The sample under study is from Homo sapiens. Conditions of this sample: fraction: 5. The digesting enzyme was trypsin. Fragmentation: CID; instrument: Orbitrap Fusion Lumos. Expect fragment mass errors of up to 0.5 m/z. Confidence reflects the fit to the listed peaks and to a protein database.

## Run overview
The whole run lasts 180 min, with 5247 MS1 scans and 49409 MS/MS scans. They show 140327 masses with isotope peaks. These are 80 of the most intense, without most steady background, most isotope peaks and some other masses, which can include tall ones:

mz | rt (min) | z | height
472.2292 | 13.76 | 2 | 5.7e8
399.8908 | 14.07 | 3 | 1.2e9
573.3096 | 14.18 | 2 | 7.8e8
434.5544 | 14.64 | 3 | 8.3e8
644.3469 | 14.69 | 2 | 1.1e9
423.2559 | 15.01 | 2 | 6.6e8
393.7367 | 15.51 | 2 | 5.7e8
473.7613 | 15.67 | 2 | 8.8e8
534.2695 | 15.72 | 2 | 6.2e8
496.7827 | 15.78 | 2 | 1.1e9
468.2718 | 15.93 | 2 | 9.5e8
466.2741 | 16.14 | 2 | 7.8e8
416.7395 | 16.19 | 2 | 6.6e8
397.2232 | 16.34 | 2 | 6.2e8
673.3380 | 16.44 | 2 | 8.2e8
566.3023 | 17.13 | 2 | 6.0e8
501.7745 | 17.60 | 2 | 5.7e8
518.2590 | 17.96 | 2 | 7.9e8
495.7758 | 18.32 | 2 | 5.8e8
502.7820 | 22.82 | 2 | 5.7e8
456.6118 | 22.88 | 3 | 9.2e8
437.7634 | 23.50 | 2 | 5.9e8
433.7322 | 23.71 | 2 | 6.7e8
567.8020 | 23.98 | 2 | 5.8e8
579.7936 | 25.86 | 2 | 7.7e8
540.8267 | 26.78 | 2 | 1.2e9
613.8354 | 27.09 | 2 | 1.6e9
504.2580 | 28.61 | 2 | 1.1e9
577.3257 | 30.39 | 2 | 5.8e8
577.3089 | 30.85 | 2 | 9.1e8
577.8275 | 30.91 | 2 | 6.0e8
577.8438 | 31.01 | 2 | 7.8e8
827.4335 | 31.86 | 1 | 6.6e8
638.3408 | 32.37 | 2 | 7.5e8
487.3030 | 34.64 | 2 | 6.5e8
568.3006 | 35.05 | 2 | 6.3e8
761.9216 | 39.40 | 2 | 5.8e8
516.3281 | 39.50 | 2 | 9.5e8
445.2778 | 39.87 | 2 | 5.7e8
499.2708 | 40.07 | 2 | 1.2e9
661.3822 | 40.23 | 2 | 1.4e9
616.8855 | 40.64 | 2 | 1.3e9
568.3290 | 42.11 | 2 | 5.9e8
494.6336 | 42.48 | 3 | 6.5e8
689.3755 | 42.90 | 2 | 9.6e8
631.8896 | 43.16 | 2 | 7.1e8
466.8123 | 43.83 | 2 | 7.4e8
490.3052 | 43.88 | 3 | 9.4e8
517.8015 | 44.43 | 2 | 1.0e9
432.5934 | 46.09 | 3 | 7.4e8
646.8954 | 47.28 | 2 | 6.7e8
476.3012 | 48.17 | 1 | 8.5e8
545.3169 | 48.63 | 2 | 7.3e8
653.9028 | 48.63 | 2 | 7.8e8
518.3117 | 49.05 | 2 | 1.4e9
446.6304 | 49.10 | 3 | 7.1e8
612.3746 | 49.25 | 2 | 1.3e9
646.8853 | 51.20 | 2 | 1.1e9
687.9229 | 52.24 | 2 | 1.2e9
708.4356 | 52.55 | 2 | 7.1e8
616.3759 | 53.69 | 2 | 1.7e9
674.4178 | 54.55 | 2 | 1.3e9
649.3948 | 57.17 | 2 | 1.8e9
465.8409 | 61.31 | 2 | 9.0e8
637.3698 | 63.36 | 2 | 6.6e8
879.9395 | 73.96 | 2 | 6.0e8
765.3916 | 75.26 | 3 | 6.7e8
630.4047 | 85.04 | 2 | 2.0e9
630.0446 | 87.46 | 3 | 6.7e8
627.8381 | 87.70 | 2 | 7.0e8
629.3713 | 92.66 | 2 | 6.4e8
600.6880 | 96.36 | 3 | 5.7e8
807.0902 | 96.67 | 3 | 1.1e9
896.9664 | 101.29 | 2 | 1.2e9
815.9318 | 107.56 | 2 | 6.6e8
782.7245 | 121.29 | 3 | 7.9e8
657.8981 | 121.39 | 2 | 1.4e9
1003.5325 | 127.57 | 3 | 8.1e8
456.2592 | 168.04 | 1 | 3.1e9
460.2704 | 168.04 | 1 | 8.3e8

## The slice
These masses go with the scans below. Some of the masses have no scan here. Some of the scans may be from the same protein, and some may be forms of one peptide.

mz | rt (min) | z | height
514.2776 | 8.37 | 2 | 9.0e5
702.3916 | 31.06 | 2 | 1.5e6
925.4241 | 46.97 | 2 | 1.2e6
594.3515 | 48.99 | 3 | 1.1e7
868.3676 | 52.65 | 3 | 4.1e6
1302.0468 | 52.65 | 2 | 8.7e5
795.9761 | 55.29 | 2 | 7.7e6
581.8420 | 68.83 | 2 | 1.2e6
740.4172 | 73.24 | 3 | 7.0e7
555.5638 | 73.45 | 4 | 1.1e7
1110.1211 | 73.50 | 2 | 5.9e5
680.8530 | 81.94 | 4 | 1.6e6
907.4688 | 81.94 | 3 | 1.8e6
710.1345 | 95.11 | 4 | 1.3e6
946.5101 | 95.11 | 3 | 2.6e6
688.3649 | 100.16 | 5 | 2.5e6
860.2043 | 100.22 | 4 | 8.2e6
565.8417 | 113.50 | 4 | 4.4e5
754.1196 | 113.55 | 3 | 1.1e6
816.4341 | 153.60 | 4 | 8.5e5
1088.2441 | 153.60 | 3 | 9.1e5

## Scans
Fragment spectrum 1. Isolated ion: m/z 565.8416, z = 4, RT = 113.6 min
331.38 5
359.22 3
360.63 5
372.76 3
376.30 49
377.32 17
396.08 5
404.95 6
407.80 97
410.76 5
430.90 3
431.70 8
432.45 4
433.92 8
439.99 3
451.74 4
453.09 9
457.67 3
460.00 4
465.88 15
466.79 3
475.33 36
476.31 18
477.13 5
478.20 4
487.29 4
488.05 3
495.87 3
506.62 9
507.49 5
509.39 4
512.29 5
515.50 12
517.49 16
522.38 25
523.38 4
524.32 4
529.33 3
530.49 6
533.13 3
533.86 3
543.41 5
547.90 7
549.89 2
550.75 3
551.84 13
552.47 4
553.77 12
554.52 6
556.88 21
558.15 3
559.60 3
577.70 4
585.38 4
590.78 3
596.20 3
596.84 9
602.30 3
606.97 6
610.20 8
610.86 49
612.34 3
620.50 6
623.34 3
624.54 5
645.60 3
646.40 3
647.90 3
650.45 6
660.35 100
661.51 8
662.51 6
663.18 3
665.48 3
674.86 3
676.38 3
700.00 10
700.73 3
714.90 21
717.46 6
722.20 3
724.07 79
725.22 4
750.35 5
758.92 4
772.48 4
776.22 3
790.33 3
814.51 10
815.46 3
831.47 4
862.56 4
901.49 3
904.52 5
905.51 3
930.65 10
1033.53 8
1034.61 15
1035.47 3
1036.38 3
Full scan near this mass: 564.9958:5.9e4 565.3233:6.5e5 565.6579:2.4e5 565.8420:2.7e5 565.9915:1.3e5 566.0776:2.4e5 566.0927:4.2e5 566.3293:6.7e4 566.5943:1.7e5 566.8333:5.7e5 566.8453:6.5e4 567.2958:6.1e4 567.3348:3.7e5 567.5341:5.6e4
Identified fragments: {"y1": 376.30, "y1 M+1": 377.32, "y5^2": 407.80, "b6^2": 431.70, "y3": 620.50, "y11^2": 700.00, "b12-H2O^2": 714.90, "y4": 717.46, "b12^2": 724.07, "y5": 814.51, "y5 M+1": 815.46, "b6": 862.56}
Candidate: [TMT6plex]-HIIGLVPASISEPPPFK[TMT6plex]
Match probability: 99%
Lower-ranked matches: none in contention
From: E3 ubiquitin-protein ligase MYCBP2 (MYCBP2, O75592)

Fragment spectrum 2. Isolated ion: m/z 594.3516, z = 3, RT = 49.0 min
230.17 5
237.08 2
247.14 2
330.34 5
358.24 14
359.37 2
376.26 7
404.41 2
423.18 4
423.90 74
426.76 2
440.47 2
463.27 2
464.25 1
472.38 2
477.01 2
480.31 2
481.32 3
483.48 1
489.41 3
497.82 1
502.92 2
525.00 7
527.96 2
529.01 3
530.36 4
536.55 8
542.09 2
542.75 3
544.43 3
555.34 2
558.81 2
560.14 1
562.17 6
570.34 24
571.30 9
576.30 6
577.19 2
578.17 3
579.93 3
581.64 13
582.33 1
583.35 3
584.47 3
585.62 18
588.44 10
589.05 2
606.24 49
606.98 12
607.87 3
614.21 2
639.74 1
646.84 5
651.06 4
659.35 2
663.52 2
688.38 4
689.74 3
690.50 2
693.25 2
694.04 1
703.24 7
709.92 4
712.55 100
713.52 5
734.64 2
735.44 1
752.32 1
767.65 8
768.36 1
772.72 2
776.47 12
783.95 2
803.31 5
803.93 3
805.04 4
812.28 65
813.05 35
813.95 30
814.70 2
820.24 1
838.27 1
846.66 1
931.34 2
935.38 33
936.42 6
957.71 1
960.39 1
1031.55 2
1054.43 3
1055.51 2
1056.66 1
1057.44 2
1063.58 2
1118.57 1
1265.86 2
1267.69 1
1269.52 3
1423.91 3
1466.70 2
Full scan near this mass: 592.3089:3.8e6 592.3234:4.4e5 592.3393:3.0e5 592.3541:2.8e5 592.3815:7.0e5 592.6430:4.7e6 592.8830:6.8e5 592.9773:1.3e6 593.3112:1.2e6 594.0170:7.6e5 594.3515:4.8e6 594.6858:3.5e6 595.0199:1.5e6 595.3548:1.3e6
Identified fragments: {"a1": 330.34, "y1": 376.26, "y3^2": 423.90, "y4^2": 481.32, "y2": 489.41, "y5^2": 525.00, "b3": 570.34, "b3 M+1": 571.30, "p-H2O^3": 588.44, "y6^2": 606.24, "b7^2": 646.84, "y8^2": 712.55, "b6": 935.38, "b6 M+1": 936.42, "y8": 1423.91}
Candidate: [TMT6plex]-QPDYSDK[TMT6plex]IK[TMT6plex]
Match probability: 99%
Lower-ranked matches: none in contention
From: Serine/threonine-protein phosphatase 1 regulatory subunit 10 (PPP1R10, Q96QC0)

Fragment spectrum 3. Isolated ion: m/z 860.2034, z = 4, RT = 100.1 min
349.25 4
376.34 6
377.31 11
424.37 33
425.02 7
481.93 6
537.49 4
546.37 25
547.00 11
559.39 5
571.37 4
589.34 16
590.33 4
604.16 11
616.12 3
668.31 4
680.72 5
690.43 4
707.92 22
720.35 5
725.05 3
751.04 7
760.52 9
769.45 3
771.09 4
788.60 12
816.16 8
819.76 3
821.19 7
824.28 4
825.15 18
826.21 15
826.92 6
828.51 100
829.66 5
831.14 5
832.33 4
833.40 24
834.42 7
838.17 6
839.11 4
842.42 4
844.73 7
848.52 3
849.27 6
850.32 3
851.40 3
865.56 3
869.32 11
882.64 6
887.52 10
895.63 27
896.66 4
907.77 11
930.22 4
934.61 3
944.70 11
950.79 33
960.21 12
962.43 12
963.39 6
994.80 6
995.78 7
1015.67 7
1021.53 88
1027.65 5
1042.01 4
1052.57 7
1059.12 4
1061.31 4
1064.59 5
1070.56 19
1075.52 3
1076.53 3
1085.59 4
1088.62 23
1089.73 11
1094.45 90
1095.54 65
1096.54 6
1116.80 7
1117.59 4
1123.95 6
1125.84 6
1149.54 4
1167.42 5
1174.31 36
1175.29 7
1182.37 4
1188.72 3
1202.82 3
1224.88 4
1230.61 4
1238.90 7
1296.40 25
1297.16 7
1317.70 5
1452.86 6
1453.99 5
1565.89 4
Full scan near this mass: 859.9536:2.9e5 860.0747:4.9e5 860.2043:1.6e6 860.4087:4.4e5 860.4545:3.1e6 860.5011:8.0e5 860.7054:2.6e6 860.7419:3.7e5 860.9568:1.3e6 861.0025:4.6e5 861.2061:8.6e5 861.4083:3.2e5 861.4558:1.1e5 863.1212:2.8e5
Identified fragments: {"a1": 349.25, "y1": 376.34, "b1": 377.31, "y3^2": 424.37, "y5^2": 546.37, "b3": 589.34, "b3 M+1": 590.33, "y6^2": 604.16, "y12^3": 707.92, "y9^2": 760.52, "y14^3": 788.60, "y10-H2O^2": 816.16, "y10^2": 825.15, "b5": 833.40, "b5 M+1": 834.42, "y16^3": 869.32, "y11^2": 882.64, "b11^2": 895.63, "y17^3": 907.77, "y4-H2O or y18-H2O^3": 944.70, "y18^3": 950.79, "b12^2": 960.21, "b6": 962.43, "b6 M+1": 963.39, "y20^3 or b20^3": 1021.53, "b7": 1075.52, "b16^2": 1174.31, "b18^2": 1296.40}
Candidate: [TMT6plex]-FPDEDEILEK[TMT6plex]DEALEDEDNK[TMT6plex]K[TMT6plex]
Match probability: 99%
Lower-ranked matches: none in contention
From: Eukaryotic translation initiation factor 2 subunit 2 (EIF2S2, P20042)

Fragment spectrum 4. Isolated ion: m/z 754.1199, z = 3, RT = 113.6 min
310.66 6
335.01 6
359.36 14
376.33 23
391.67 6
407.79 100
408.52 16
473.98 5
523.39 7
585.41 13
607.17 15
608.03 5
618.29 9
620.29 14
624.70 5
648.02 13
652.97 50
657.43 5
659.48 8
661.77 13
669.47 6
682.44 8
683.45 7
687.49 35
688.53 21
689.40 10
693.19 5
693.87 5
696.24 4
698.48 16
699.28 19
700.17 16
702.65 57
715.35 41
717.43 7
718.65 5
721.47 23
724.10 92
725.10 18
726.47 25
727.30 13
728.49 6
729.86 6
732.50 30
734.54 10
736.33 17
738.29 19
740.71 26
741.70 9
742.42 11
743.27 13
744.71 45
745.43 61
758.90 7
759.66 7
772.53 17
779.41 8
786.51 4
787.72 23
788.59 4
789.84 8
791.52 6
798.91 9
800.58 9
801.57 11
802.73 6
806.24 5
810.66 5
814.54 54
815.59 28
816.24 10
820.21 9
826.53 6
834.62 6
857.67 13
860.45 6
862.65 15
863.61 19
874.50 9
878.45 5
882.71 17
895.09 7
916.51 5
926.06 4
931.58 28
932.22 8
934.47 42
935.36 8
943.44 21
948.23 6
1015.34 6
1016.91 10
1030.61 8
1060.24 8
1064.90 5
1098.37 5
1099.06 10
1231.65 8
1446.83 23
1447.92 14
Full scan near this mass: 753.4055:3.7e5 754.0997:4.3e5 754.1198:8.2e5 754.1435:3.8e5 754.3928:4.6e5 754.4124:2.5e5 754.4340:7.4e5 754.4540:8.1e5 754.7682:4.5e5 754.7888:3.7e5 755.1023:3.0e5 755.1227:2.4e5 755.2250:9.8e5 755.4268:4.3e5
The same neutral mass as scan 1, in a different charge state and at about the same time. The peaks in common include that scan's b6, b12^2, y1, y3, y4, y5 and y5^2.
Identified fragments: {"y3^2": 310.66, "y4^2 or y1-NH3": 359.36, "y1": 376.33, "y5^2": 407.79, "y2": 523.39, "y3": 620.29, "b11^2": 659.48, "y4": 717.43, "b12^2": 724.10, "b5-H2O": 745.43, "b13^2": 772.53, "y13^2": 806.24, "y5": 814.54, "y5 M+1": 815.59, "b6": 862.65, "y6 or b16^2": 943.44, "b12": 1446.83, "b12 M+1": 1447.92}
Candidate: [TMT6plex]-HIIGLVPASISEPPPFK[TMT6plex]
Match probability: 99%
Lower-ranked matches: none in contention
From: E3 ubiquitin-protein ligase MYCBP2 (MYCBP2, O75592)

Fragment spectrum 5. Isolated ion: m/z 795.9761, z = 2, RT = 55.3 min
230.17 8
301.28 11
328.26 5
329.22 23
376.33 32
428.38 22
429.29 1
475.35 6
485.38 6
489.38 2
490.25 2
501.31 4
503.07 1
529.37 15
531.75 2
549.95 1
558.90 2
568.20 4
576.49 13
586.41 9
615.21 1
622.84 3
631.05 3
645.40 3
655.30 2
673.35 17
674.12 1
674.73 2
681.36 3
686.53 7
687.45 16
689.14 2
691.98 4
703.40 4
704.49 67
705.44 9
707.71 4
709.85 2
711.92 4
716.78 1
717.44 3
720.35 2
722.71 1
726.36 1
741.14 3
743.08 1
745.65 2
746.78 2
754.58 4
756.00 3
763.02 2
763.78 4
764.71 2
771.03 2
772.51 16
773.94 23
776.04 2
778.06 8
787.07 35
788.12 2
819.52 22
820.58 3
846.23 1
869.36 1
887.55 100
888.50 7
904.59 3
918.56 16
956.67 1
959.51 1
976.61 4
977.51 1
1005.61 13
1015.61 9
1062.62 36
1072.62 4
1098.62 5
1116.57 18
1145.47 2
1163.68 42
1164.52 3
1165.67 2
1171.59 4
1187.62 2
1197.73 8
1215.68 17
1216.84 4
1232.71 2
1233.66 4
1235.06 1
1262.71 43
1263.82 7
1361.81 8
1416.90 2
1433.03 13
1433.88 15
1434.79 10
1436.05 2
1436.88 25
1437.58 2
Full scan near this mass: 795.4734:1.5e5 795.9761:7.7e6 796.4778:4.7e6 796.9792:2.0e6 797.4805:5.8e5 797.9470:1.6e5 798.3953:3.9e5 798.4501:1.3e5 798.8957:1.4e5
Identified fragments: {"a1": 301.28, "b1": 329.22, "y1": 376.33, "b2": 428.38, "b2 M+1": 429.29, "y2": 475.35, "a3": 501.31, "b3": 529.37, "y8^2": 531.75, "y3": 576.49, "b4": 586.41, "y10-H2O^2": 622.84, "a5": 645.40, "b5": 673.35, "y4-H2O": 686.53, "y4-NH3": 687.45, "y4": 704.49, "y4 M+1": 705.44, "b6-H2O": 754.58, "b6": 772.51, "p-H2O^2": 787.07, "y5": 819.52, "y5 M+1": 820.58, "b7": 887.55, "b7 M+1": 888.50, "y6": 918.56, "y7": 1005.61, "b8": 1015.61, "y8": 1062.62, "b9-H2O": 1098.62, "b9": 1116.57, "y9": 1163.68, "y9 M+1": 1164.52, "b10-H2O": 1197.73, "b10": 1215.68, "b10 M+1": 1216.84, "y10": 1262.71, "y10 M+1": 1263.82}
Candidate: [TMT6plex]-VVTGSVDQTVK[TMT6plex]
Match probability: 99%
Lower-ranked matches: none in contention
From: Platelet-activating factor acetylhydrolase IB subunit beta (PAFAH1B1, P43034)

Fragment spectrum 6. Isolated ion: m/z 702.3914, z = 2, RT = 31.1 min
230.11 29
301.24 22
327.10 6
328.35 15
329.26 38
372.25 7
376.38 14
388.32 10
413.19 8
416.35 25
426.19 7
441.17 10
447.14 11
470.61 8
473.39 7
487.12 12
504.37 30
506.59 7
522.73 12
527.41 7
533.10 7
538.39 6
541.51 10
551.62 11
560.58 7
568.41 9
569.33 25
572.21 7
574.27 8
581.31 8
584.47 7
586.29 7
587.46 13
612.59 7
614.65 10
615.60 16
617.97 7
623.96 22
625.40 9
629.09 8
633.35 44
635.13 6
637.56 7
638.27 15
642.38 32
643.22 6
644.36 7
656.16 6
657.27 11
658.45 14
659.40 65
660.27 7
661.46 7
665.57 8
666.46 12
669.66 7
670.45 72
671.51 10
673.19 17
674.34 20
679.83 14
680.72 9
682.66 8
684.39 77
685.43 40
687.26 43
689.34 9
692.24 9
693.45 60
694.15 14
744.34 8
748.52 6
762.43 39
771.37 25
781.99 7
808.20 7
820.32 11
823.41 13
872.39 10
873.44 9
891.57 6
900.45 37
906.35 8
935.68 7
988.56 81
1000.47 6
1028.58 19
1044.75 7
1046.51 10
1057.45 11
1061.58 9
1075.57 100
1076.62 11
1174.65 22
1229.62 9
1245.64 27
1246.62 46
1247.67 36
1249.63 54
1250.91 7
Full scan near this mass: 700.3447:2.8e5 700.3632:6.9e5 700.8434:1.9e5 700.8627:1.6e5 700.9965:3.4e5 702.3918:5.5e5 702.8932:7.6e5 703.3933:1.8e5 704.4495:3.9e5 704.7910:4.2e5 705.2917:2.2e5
Identified fragments: {"a1": 301.24, "b1": 329.26, "y1": 376.38, "a2": 388.32, "b2": 416.35, "y2": 504.37, "y7^2": 538.39, "y3": 633.35, "b4": 642.38, "b4 M+1": 643.22, "p-H2O^2": 693.45, "y4": 762.43, "b5": 771.37, "y5": 891.57, "b6": 900.45, "y6": 988.56, "b7": 1028.58, "y7": 1075.57, "y7 M+1": 1076.62}
Candidate: [TMT6plex]-VSPEEEQK[TMT6plex]
Match probability: 99%
Lower-ranked matches: none in contention
From: DIS3-like exonuclease 1 (DIS3L, Q8TF46)

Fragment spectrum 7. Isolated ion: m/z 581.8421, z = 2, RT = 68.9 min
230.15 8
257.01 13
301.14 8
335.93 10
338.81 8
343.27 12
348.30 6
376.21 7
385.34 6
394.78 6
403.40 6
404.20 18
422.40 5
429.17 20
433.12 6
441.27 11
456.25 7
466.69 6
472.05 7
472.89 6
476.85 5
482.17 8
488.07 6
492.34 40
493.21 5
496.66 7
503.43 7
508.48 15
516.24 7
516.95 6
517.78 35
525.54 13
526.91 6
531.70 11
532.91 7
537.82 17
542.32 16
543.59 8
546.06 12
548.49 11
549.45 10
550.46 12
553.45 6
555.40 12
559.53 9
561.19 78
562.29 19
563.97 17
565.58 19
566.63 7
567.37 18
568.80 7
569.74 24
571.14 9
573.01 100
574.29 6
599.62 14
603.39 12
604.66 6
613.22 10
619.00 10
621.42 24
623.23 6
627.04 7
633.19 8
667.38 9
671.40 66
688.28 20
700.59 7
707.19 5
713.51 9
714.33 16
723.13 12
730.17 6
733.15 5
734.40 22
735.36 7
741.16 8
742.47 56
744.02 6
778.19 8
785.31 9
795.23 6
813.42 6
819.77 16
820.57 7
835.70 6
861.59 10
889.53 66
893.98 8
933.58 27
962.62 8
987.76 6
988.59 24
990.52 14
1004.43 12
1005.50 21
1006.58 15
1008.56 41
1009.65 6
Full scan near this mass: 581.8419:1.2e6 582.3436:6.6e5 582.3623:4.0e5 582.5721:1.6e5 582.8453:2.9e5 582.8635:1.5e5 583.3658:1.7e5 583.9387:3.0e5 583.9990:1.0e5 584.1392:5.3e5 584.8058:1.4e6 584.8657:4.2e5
Identified fragments: {"b1": 301.14, "y3-NH3": 404.20, "b2": 429.17, "y4": 492.34, "y4 M+1": 493.21, "b3": 542.32, "p-H2O^2": 573.01, "y5-H2O": 603.39, "y5": 621.42, "b4": 671.40, "y6": 734.40, "y6 M+1": 735.36, "b5": 742.47, "b6": 889.53, "b7": 988.59}
Candidate: [TMT6plex]-AQIEAFVR
Match probability: 99%
Lower-ranked matches: none in contention
From: DIS3-like exonuclease 1 (DIS3L, Q8TF46)

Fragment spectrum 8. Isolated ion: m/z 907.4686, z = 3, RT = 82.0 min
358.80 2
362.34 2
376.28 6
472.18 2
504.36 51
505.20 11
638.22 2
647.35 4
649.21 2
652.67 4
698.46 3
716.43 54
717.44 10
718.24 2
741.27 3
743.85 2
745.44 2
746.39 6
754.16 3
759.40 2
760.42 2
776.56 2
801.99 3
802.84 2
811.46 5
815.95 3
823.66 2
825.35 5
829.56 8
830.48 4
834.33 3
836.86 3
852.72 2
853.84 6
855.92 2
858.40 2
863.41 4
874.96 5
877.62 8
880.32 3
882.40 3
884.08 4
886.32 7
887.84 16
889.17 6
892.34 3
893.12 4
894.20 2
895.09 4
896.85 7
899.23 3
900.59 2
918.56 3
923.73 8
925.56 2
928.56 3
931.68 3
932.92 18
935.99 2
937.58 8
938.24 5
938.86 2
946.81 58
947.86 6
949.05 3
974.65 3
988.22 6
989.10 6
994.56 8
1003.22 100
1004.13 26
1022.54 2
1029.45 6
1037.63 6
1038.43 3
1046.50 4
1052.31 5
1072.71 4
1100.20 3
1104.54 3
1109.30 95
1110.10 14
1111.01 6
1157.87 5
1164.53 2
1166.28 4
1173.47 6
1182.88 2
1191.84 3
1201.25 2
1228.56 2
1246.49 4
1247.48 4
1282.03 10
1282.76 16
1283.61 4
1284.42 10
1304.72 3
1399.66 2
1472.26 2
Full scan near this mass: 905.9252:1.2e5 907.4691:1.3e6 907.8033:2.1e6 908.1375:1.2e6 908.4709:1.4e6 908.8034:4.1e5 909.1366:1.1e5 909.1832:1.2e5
Identified fragments: {"y1": 376.28, "y3": 504.36, "y3 M+1": 505.20, "b3": 647.35, "y5-H2O": 698.46, "y5": 716.43, "y5 M+1": 717.44, "b4": 746.39, "b11^2": 759.40, "y6-H2O": 811.46, "y6": 829.56, "y6 M+1": 830.48, "b14-H2O^2": 887.84, "y7": 928.56, "b15^2": 946.81, "y17^2": 988.22, "b16^2": 1003.22, "y18^2": 1037.63, "b7": 1046.50, "y9": 1072.71, "b18^2": 1109.30, "y20^2": 1166.28, "y11": 1304.72}
Candidate: [TMT6plex]-C[Carbamidomethyl]QEVSGRPC[Carbamidomethyl]ITMGSVIPDGAK[TMT6plex]
Match probability: 99%
Lower-ranked matches: none in contention
From: Protein jagged-1 (JAG1, P78504)

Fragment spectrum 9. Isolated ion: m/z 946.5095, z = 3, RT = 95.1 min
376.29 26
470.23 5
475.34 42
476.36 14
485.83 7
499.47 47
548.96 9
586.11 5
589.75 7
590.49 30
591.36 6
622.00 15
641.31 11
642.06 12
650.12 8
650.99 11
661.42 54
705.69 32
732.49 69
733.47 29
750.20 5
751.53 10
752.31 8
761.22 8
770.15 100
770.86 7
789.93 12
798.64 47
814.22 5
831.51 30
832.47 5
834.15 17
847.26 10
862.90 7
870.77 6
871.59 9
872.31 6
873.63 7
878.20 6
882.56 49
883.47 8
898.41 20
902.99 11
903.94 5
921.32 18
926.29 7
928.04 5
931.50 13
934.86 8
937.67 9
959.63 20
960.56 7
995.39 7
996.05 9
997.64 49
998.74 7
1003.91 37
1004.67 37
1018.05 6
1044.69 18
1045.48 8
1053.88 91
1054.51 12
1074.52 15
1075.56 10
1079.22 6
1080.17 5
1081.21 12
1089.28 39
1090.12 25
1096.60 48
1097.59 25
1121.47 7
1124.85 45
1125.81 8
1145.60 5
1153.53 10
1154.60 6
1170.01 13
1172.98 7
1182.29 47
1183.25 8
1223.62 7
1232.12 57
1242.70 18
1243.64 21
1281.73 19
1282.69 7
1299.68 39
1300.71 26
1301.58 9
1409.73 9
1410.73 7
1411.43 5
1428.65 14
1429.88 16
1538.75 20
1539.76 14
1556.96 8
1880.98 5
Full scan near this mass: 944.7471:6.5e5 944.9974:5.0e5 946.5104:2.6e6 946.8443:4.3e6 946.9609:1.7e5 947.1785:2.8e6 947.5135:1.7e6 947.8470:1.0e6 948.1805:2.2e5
Identified fragments: {"y1": 376.29, "y2": 475.34, "y2 M+1": 476.36, "b7^2 or b3": 499.47, "b8^2": 548.96, "y3": 590.49, "y3 M+1": 591.36, "y10^2": 622.00, "b10^2 or y11-H2O^2": 641.31, "y4": 661.42, "b11^2": 705.69, "y5": 732.49, "b5": 751.53, "b12^2": 770.15, "b13^2": 798.64, "y6": 831.51, "y6 M+1": 832.47, "y14-H2O^2": 834.15, "b14^2": 847.26, "y15^2": 871.59, "b15-H2O^2": 873.63, "b15^2": 882.56, "b6": 898.41, "y16^2": 921.32, "y7": 959.63, "y7 M+1": 960.56, "b7": 997.64, "b7 M+1": 998.74, "b17^2": 1003.91, "b18^2": 1053.88, "y8": 1074.52, "y8 M+1": 1075.56, "b19^2": 1089.28, "b8": 1096.60, "b8 M+1": 1097.59, "b20^2": 1124.85, "y9": 1145.60, "b9": 1153.53, "b9 M+1": 1154.60, "y20^2": 1170.01, "b21^2": 1182.29, "b22^2": 1232.12, "y10": 1242.70, "b10": 1281.73, "y11": 1299.68, "y11 M+1": 1300.71, "b11": 1409.73, "y12": 1428.65, "b12": 1538.75, "b12 M+1": 1539.76, "y13": 1556.96}
Candidate: [TMT6plex]-GLVHDFVVGQQEGPADQVAADVK[TMT6plex]
Match probability: 99%
Lower-ranked matches: none in contention
From: MMS19 nucleotide excision repair protein homolog (MMS19, Q96T76)

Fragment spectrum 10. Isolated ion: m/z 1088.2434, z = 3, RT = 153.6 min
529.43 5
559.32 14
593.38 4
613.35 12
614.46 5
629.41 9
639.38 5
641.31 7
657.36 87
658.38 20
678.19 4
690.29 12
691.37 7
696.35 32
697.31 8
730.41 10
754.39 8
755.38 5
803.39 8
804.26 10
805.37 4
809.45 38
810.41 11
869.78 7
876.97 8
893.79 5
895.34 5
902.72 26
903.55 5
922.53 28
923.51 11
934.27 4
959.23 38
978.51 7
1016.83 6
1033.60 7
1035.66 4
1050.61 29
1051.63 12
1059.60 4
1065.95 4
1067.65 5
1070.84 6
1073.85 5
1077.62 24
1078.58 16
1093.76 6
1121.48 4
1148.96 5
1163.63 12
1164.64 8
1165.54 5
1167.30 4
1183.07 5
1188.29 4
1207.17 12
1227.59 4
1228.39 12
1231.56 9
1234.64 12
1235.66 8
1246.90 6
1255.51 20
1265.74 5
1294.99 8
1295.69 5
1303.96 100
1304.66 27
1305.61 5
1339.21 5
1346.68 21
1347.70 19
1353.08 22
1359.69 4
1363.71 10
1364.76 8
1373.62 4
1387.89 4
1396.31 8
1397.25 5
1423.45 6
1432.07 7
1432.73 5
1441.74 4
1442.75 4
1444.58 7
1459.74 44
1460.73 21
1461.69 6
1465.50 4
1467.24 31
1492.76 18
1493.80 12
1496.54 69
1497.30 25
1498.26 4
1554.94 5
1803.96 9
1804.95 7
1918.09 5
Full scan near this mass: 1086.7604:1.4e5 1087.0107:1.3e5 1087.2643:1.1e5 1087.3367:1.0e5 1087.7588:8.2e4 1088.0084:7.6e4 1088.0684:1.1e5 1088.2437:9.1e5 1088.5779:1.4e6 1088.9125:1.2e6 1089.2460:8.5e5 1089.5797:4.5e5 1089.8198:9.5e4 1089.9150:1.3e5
Identified fragments: {"b3": 529.43, "y5": 559.32, "a4": 629.41, "b4-H2O": 639.38, "b4": 657.36, "b4 M+1": 658.38, "y6": 696.35, "y6 M+1": 697.31, "b12^2": 730.41, "b5": 754.39, "b5 M+1": 755.38, "y14^2": 803.39, "y7": 809.45, "y7 M+1": 810.41, "b15-H2O^2": 876.97, "y16^2": 902.72, "y8": 922.53, "y8 M+1": 923.51, "y17^2": 959.23, "y9-NH3": 1033.60, "y9": 1050.61, "y9 M+1": 1051.63, "b8-H2O": 1059.60, "b8": 1077.62, "b8 M+1": 1078.58, "y20^2": 1093.76, "y10": 1163.63, "y10 M+1": 1164.64, "b10": 1231.56, "y11": 1234.64, "y11 M+1": 1235.66, "y23^2": 1255.51, "y24^2": 1303.96, "b11": 1346.68, "b11 M+1": 1347.70, "b23^2": 1353.08, "y12": 1363.71, "y12 M+1": 1364.76, "b24^2": 1396.31, "b12-H2O": 1441.74, "b12": 1459.74, "b12 M+1": 1460.73, "y27^2": 1467.24, "y13": 1492.76, "y13 M+1": 1493.80, "b26^2": 1496.54, "y16": 1803.96, "y16 M+1": 1804.95}
Candidate: [TMT6plex]-TPTQPPPEPGDLPTIEEALQIIHSAEPR
Match probability: 99%
Lower-ranked matches: none in contention
From: Calmodulin-regulated spectrin-associated protein 3 (CAMSAP3, Q9P1Y5)

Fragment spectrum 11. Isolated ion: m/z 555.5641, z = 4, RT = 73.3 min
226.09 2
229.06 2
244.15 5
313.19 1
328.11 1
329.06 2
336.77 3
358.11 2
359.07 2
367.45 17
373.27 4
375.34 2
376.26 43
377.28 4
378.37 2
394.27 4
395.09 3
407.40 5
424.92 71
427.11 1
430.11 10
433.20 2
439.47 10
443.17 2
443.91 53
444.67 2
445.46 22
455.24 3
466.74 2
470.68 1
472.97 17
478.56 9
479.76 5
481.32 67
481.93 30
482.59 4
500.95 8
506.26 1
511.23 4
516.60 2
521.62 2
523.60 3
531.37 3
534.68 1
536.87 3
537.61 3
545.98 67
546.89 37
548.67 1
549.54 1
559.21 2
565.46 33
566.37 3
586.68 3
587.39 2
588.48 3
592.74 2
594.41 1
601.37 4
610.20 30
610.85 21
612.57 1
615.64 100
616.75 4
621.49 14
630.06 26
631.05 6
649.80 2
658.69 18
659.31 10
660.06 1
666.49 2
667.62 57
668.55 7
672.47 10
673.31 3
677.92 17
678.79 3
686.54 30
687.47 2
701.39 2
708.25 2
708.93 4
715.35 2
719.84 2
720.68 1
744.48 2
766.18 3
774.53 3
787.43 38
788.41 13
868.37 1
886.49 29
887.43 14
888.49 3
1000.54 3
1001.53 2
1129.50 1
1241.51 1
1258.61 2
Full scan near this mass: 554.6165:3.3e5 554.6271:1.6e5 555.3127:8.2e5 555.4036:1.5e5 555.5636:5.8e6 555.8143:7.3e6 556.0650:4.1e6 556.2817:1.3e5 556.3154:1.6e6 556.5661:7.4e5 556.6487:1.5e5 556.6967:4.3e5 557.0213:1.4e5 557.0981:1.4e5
Identified fragments: {"y2^2": 367.45, "y1": 376.26, "y1 M+1": 377.28, "y3^2": 424.92, "b2": 430.11, "y7-H2O^3": 439.47, "b6^2": 443.91, "y7^3": 445.46, "y8^3": 478.56, "y4^2": 481.32, "b7^2": 500.95, "a3": 531.37, "y5^2": 545.98, "b8^2": 565.46, "y6^2": 610.20, "b9^2": 630.06, "y7-H2O^2": 658.69, "y7^2": 667.62, "b4": 672.47, "b4 M+1": 673.31, "b10^2": 686.54, "y9^2": 774.53, "b5": 787.43, "b5 M+1": 788.41, "b6": 886.49, "b6 M+1": 887.43, "b7": 1000.54, "b7 M+1": 1001.53}
Candidate: [TMT6plex]-EAELDVNEELDK[TMT6plex]K[TMT6plex]
Match probability: 99%
Lower-ranked matches: none in contention
From: Platelet-activating factor acetylhydrolase IB subunit beta (PAFAH1B1, P43034)

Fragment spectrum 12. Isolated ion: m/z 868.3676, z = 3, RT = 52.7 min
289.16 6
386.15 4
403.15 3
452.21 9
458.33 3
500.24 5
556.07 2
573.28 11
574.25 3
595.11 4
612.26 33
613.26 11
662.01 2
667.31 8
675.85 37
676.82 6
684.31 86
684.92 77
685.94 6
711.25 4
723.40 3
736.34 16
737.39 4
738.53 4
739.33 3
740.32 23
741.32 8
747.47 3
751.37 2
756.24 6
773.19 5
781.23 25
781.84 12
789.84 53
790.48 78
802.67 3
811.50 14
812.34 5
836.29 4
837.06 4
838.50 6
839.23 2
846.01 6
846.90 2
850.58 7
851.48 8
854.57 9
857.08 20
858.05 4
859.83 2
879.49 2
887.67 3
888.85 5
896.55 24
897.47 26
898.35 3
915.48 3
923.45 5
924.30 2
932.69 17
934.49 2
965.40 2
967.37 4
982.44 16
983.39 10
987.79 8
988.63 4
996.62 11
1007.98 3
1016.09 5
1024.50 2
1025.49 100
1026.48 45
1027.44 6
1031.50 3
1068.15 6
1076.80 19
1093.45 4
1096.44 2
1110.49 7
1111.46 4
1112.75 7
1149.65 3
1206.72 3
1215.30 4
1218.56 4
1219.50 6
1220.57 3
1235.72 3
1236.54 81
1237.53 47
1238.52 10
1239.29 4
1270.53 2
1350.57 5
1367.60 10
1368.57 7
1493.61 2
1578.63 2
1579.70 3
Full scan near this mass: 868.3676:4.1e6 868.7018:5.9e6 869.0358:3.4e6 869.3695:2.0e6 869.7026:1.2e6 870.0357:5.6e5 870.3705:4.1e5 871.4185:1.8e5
Identified fragments: {"y2": 289.16, "y3": 452.21, "b2": 458.33, "b3": 573.28, "b3 M+1": 574.25, "y4": 612.26, "y4 M+1": 613.26, "b9^2": 667.31, "y11^2": 684.31, "b4": 736.34, "b4 M+1": 737.39, "y5": 740.32, "b10^2": 747.47, "y13^2": 789.84, "b11^2 or y6": 811.50, "y14^2": 854.57, "b5": 896.55, "b14^2": 932.69, "y15^2": 934.49, "y8-NH3": 965.40, "y8": 982.44, "y8 M+1": 983.39, "b15^2": 996.62, "y16^2": 1016.09, "b6": 1025.49, "b6 M+1": 1026.48, "b16^2": 1076.80, "y9": 1110.49, "y9 M+1": 1111.46, "b8-H2O": 1218.56, "b8-NH3": 1219.50, "b8-NH3 M+1": 1220.57, "b8": 1236.54, "b8 M+1": 1237.53, "y10": 1270.53, "y11-NH3": 1350.57, "y11": 1367.60, "y11 M+1": 1368.57, "b10": 1493.61, "y13": 1578.63, "y13 M+1": 1579.70}
Candidate: [TMT6plex]-DIDYC[Carbamidomethyl]EPNPC[Carbamidomethyl]QNGAQC[Carbamidomethyl]YNR
Match probability: 99%
Lower-ranked matches: none in contention
From: Protein jagged-1 (JAG1, P78504)

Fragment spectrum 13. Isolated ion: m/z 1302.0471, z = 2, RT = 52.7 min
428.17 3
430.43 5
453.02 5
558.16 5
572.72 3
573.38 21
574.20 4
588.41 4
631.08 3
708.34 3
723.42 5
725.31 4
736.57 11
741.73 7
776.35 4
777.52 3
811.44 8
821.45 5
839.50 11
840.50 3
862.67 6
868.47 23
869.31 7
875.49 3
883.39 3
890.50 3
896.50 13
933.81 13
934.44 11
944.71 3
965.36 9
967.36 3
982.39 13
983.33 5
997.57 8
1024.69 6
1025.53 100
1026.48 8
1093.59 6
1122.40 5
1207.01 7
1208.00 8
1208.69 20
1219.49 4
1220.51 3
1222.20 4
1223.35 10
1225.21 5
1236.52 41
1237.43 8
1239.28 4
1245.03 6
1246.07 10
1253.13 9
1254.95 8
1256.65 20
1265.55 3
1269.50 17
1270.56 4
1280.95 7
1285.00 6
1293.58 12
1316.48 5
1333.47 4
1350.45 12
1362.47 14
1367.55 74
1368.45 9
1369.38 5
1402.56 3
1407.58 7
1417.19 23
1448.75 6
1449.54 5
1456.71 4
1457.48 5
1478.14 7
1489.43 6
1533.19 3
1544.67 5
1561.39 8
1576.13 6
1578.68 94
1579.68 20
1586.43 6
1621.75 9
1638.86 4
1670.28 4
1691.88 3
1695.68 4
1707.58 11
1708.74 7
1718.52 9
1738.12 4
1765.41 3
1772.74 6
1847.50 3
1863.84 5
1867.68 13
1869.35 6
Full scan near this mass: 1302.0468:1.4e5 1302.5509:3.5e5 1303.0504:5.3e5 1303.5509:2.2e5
Same neutral mass as scan 12, in a different charge state and at about the same time. Shared peaks include scan 12's b4, b5, b6, b8, y8, y11, y13 and y15^2.
Identified fragments: {"a2": 430.43, "b3": 573.38, "b3 M+1": 574.20, "a4": 708.34, "b4": 736.57, "y6": 811.44, "y7 or a5": 868.47, "b5": 896.50, "y15^2": 934.44, "y8-NH3": 965.36, "y8": 982.39, "y8 M+1": 983.33, "a6": 997.57, "b6": 1025.53, "b6 M+1": 1026.48, "b7": 1122.40, "a8": 1208.69, "b8-NH3": 1219.49, "b8-NH3 M+1": 1220.51, "b8": 1236.52, "b8 M+1": 1237.43, "b9": 1333.47, "y11-NH3": 1350.45, "y11": 1367.55, "y11 M+1": 1368.45, "y13": 1578.68, "y13 M+1": 1579.68, "b11": 1621.75, "y14": 1707.58, "y14 M+1": 1708.74, "b14": 1863.84, "y15": 1867.68}
Candidate: [TMT6plex]-DIDYC[Carbamidomethyl]EPNPC[Carbamidomethyl]QNGAQC[Carbamidomethyl]YNR
Match probability: 99%
Lower-ranked matches: none in contention
From: Protein jagged-1 (JAG1, P78504)

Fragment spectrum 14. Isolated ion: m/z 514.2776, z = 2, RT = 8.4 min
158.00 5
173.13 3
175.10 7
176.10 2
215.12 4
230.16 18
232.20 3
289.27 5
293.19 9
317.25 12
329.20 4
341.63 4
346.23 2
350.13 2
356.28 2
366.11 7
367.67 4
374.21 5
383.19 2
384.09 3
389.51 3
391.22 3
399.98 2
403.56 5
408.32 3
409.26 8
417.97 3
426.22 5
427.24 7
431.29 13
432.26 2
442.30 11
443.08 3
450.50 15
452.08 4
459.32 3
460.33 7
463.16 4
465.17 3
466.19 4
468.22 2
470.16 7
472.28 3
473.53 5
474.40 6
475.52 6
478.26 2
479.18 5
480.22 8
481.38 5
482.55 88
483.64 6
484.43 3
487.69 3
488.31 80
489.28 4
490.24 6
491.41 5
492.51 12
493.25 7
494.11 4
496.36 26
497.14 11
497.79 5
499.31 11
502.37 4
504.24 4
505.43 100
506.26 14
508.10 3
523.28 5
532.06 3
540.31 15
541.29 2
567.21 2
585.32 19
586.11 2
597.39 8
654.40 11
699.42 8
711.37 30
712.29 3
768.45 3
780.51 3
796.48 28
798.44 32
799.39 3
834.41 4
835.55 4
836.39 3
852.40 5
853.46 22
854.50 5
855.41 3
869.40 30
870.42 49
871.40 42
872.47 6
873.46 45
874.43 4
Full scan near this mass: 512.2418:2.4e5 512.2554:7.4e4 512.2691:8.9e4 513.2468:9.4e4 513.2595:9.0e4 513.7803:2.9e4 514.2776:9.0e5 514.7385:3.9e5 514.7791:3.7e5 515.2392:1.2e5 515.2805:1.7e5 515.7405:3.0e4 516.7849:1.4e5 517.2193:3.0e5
Identified fragments: {"y1": 175.10, "y2-NH3": 215.12, "y2": 232.20, "a1": 289.27, "b1": 317.25, "y3-NH3": 329.20, "b2": 374.21, "y4-NH3": 426.22, "b3": 431.29, "b3 M+1": 432.26, "b4": 488.31, "b4 M+1": 489.28, "p-H2O^2": 505.43, "y5-NH3": 523.28, "y5": 540.31, "y5 M+1": 541.29, "b5": 585.32, "y6": 597.39, "y7": 654.40, "y8": 711.37, "y8 M+1": 712.29, "b7": 796.48, "b8": 853.46, "b8 M+1": 854.50}
Candidate: [TMT6plex]-SGGGPPNGR
Match probability: 99%
Lower-ranked matches: none in contention
From: Serine/threonine-protein phosphatase 1 regulatory subunit 10 (PPP1R10, Q96QC0)

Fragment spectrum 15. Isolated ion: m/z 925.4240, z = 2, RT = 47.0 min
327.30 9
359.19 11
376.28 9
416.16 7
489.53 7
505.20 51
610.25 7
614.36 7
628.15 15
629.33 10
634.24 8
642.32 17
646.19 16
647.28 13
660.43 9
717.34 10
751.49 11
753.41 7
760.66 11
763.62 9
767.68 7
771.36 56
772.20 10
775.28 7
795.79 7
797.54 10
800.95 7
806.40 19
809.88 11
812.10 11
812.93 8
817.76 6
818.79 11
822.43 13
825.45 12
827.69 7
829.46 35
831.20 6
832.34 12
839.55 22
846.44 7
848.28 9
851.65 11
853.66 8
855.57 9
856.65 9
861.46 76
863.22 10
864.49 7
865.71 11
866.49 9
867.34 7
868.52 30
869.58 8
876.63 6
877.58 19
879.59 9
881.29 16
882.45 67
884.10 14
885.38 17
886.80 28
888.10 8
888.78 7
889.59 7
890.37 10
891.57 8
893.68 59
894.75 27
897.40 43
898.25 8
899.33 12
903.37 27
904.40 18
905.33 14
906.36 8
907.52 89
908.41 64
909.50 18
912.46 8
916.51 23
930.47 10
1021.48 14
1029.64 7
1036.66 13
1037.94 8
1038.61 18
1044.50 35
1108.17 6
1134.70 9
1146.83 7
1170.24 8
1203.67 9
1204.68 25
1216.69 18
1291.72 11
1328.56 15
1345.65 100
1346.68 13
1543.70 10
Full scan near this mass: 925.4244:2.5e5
Identified fragments: {"y4": 505.20, "y5": 634.24, "y7": 806.40, "b6": 829.46, "y8-NH3": 903.37, "y8-NH3 M+1": 904.40, "b7-H2O": 912.46, "p-H2O^2": 916.51, "b7": 930.47, "y9": 1021.48, "b8": 1044.50, "b10": 1216.69, "b11-NH3": 1328.56, "b11": 1345.65, "b11 M+1": 1346.68, "b13": 1543.70}
Candidate: [TMT6plex]-VGESNLTNGDEPTQC[Carbamidomethyl]
Match probability: 99%
Lower-ranked matches: none in contention
From: MMS19 nucleotide excision repair protein homolog (MMS19, Q96T76)

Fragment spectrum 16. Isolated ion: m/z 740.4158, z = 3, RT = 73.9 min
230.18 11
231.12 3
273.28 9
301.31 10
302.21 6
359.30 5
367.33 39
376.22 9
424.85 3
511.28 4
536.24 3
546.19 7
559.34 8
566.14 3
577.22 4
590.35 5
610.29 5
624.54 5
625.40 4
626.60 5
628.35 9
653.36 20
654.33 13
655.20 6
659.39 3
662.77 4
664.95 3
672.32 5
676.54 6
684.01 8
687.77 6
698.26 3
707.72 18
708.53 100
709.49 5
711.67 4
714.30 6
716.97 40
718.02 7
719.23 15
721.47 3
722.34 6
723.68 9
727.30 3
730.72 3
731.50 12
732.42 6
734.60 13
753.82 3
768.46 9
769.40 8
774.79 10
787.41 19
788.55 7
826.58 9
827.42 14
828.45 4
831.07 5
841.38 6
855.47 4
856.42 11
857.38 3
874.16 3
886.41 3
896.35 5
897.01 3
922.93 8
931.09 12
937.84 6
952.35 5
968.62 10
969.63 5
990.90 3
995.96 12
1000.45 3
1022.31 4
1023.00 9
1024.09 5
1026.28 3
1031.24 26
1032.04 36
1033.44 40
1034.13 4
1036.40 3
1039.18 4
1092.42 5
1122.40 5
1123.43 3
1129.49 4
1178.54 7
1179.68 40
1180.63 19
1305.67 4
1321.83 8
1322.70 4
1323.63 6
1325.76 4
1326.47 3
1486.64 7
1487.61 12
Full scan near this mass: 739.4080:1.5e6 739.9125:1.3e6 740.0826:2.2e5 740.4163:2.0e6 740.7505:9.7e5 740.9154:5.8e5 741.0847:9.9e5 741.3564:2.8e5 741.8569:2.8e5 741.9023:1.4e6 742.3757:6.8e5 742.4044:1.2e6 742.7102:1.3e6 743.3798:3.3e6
The same neutral mass as scan 11, in a different charge state. Recurring here: scan 11's b4, b5, b6, b7, y1, y2^2 and y9^2.
Identified fragments: {"y2^2": 367.33, "y1": 376.22, "b3": 559.34, "b4": 672.32, "y8^2": 716.97, "p-H2O^3": 734.60, "y9^2": 774.79, "b5": 787.41, "b5 M+1": 788.55, "y10^2": 831.07, "b6": 886.41, "y12^2": 931.09, "b7": 1000.45, "b8": 1129.49, "b11": 1486.64}
Candidate: [TMT6plex]-EAELDVNEELDK[TMT6plex]K[TMT6plex]
Match probability: 99%
Lower-ranked matches: none in contention
From: Platelet-activating factor acetylhydrolase IB subunit beta (PAFAH1B1, P43034)

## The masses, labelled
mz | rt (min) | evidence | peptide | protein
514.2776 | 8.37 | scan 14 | [TMT6plex]-SGGGPPNGR | PPP1R10
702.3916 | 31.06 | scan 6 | [TMT6plex]-VSPEEEQK[TMT6plex] | DIS3L
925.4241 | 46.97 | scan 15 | [TMT6plex]-VGESNLTNGDEPTQC[Carbamidomethyl] | MMS19
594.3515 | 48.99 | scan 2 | [TMT6plex]-QPDYSDK[TMT6plex]IK[TMT6plex] | PPP1R10
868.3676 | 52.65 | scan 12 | [TMT6plex]-DIDYC[Carbamidomethyl]EPNPC[Carbamidomethyl]QNGAQC[Carbamidomethyl]YNR | JAG1
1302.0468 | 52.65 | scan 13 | [TMT6plex]-DIDYC[Carbamidomethyl]EPNPC[Carbamidomethyl]QNGAQC[Carbamidomethyl]YNR | JAG1
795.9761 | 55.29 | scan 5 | [TMT6plex]-VVTGSVDQTVK[TMT6plex] | PAFAH1B1
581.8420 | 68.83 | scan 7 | [TMT6plex]-AQIEAFVR | DIS3L
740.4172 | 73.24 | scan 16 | [TMT6plex]-EAELDVNEELDK[TMT6plex]K[TMT6plex] | PAFAH1B1
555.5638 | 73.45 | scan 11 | [TMT6plex]-EAELDVNEELDK[TMT6plex]K[TMT6plex] | PAFAH1B1
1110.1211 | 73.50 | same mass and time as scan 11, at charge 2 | [TMT6plex]-EAELDVNEELDK[TMT6plex]K[TMT6plex] | PAFAH1B1
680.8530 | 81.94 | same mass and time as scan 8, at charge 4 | [TMT6plex]-C[Carbamidomethyl]QEVSGRPC[Carbamidomethyl]ITMGSVIPDGAK[TMT6plex] | JAG1
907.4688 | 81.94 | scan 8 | [TMT6plex]-C[Carbamidomethyl]QEVSGRPC[Carbamidomethyl]ITMGSVIPDGAK[TMT6plex] | JAG1
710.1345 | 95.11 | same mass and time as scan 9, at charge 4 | [TMT6plex]-GLVHDFVVGQQEGPADQVAADVK[TMT6plex] | MMS19
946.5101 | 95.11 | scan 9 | [TMT6plex]-GLVHDFVVGQQEGPADQVAADVK[TMT6plex] | MMS19
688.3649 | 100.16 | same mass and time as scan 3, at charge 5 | [TMT6plex]-FPDEDEILEK[TMT6plex]DEALEDEDNK[TMT6plex]K[TMT6plex] | EIF2S2
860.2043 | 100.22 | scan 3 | [TMT6plex]-FPDEDEILEK[TMT6plex]DEALEDEDNK[TMT6plex]K[TMT6plex] | EIF2S2
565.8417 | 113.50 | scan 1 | [TMT6plex]-HIIGLVPASISEPPPFK[TMT6plex] | MYCBP2
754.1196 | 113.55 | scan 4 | [TMT6plex]-HIIGLVPASISEPPPFK[TMT6plex] | MYCBP2
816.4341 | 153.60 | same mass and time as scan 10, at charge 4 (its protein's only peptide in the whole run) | [TMT6plex]-TPTQPPPEPGDLPTIEEALQIIHSAEPR | CAMSAP3 (rests on one peptide)
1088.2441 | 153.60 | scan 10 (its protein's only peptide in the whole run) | [TMT6plex]-TPTQPPPEPGDLPTIEEALQIIHSAEPR | CAMSAP3 (rests on one peptide)

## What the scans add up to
- Scans 2 and 14: 2 peptides of Serine/threonine-protein phosphatase 1 regulatory subunit 10 (PPP1R10, Q96QC0). These scans cover residues 603-611 and 730-738 of its 940 residues.
- Scans 5, 11 and 16: 2 peptides of Platelet-activating factor acetylhydrolase IB subunit beta (PAFAH1B1, P43034). These scans cover residues 34-46 and 395-405 of its 410 residues.
- Scans 6 and 7: 2 peptides of DIS3-like exonuclease 1 (DIS3L, Q8TF46). These scans cover residues 255-262 and 457-464 of its 1054 residues.
- Scans 8, 12 and 13: 2 peptides of Protein jagged-1 (JAG1, P78504). These scans cover residues 525-543 and 855-875 of its 1218 residues.
- Scans 9 and 15: 2 peptides of MMS19 nucleotide excision repair protein homolog (MMS19, Q96T76). These scans cover residues 18-40 and 535-549 of its 1030 residues.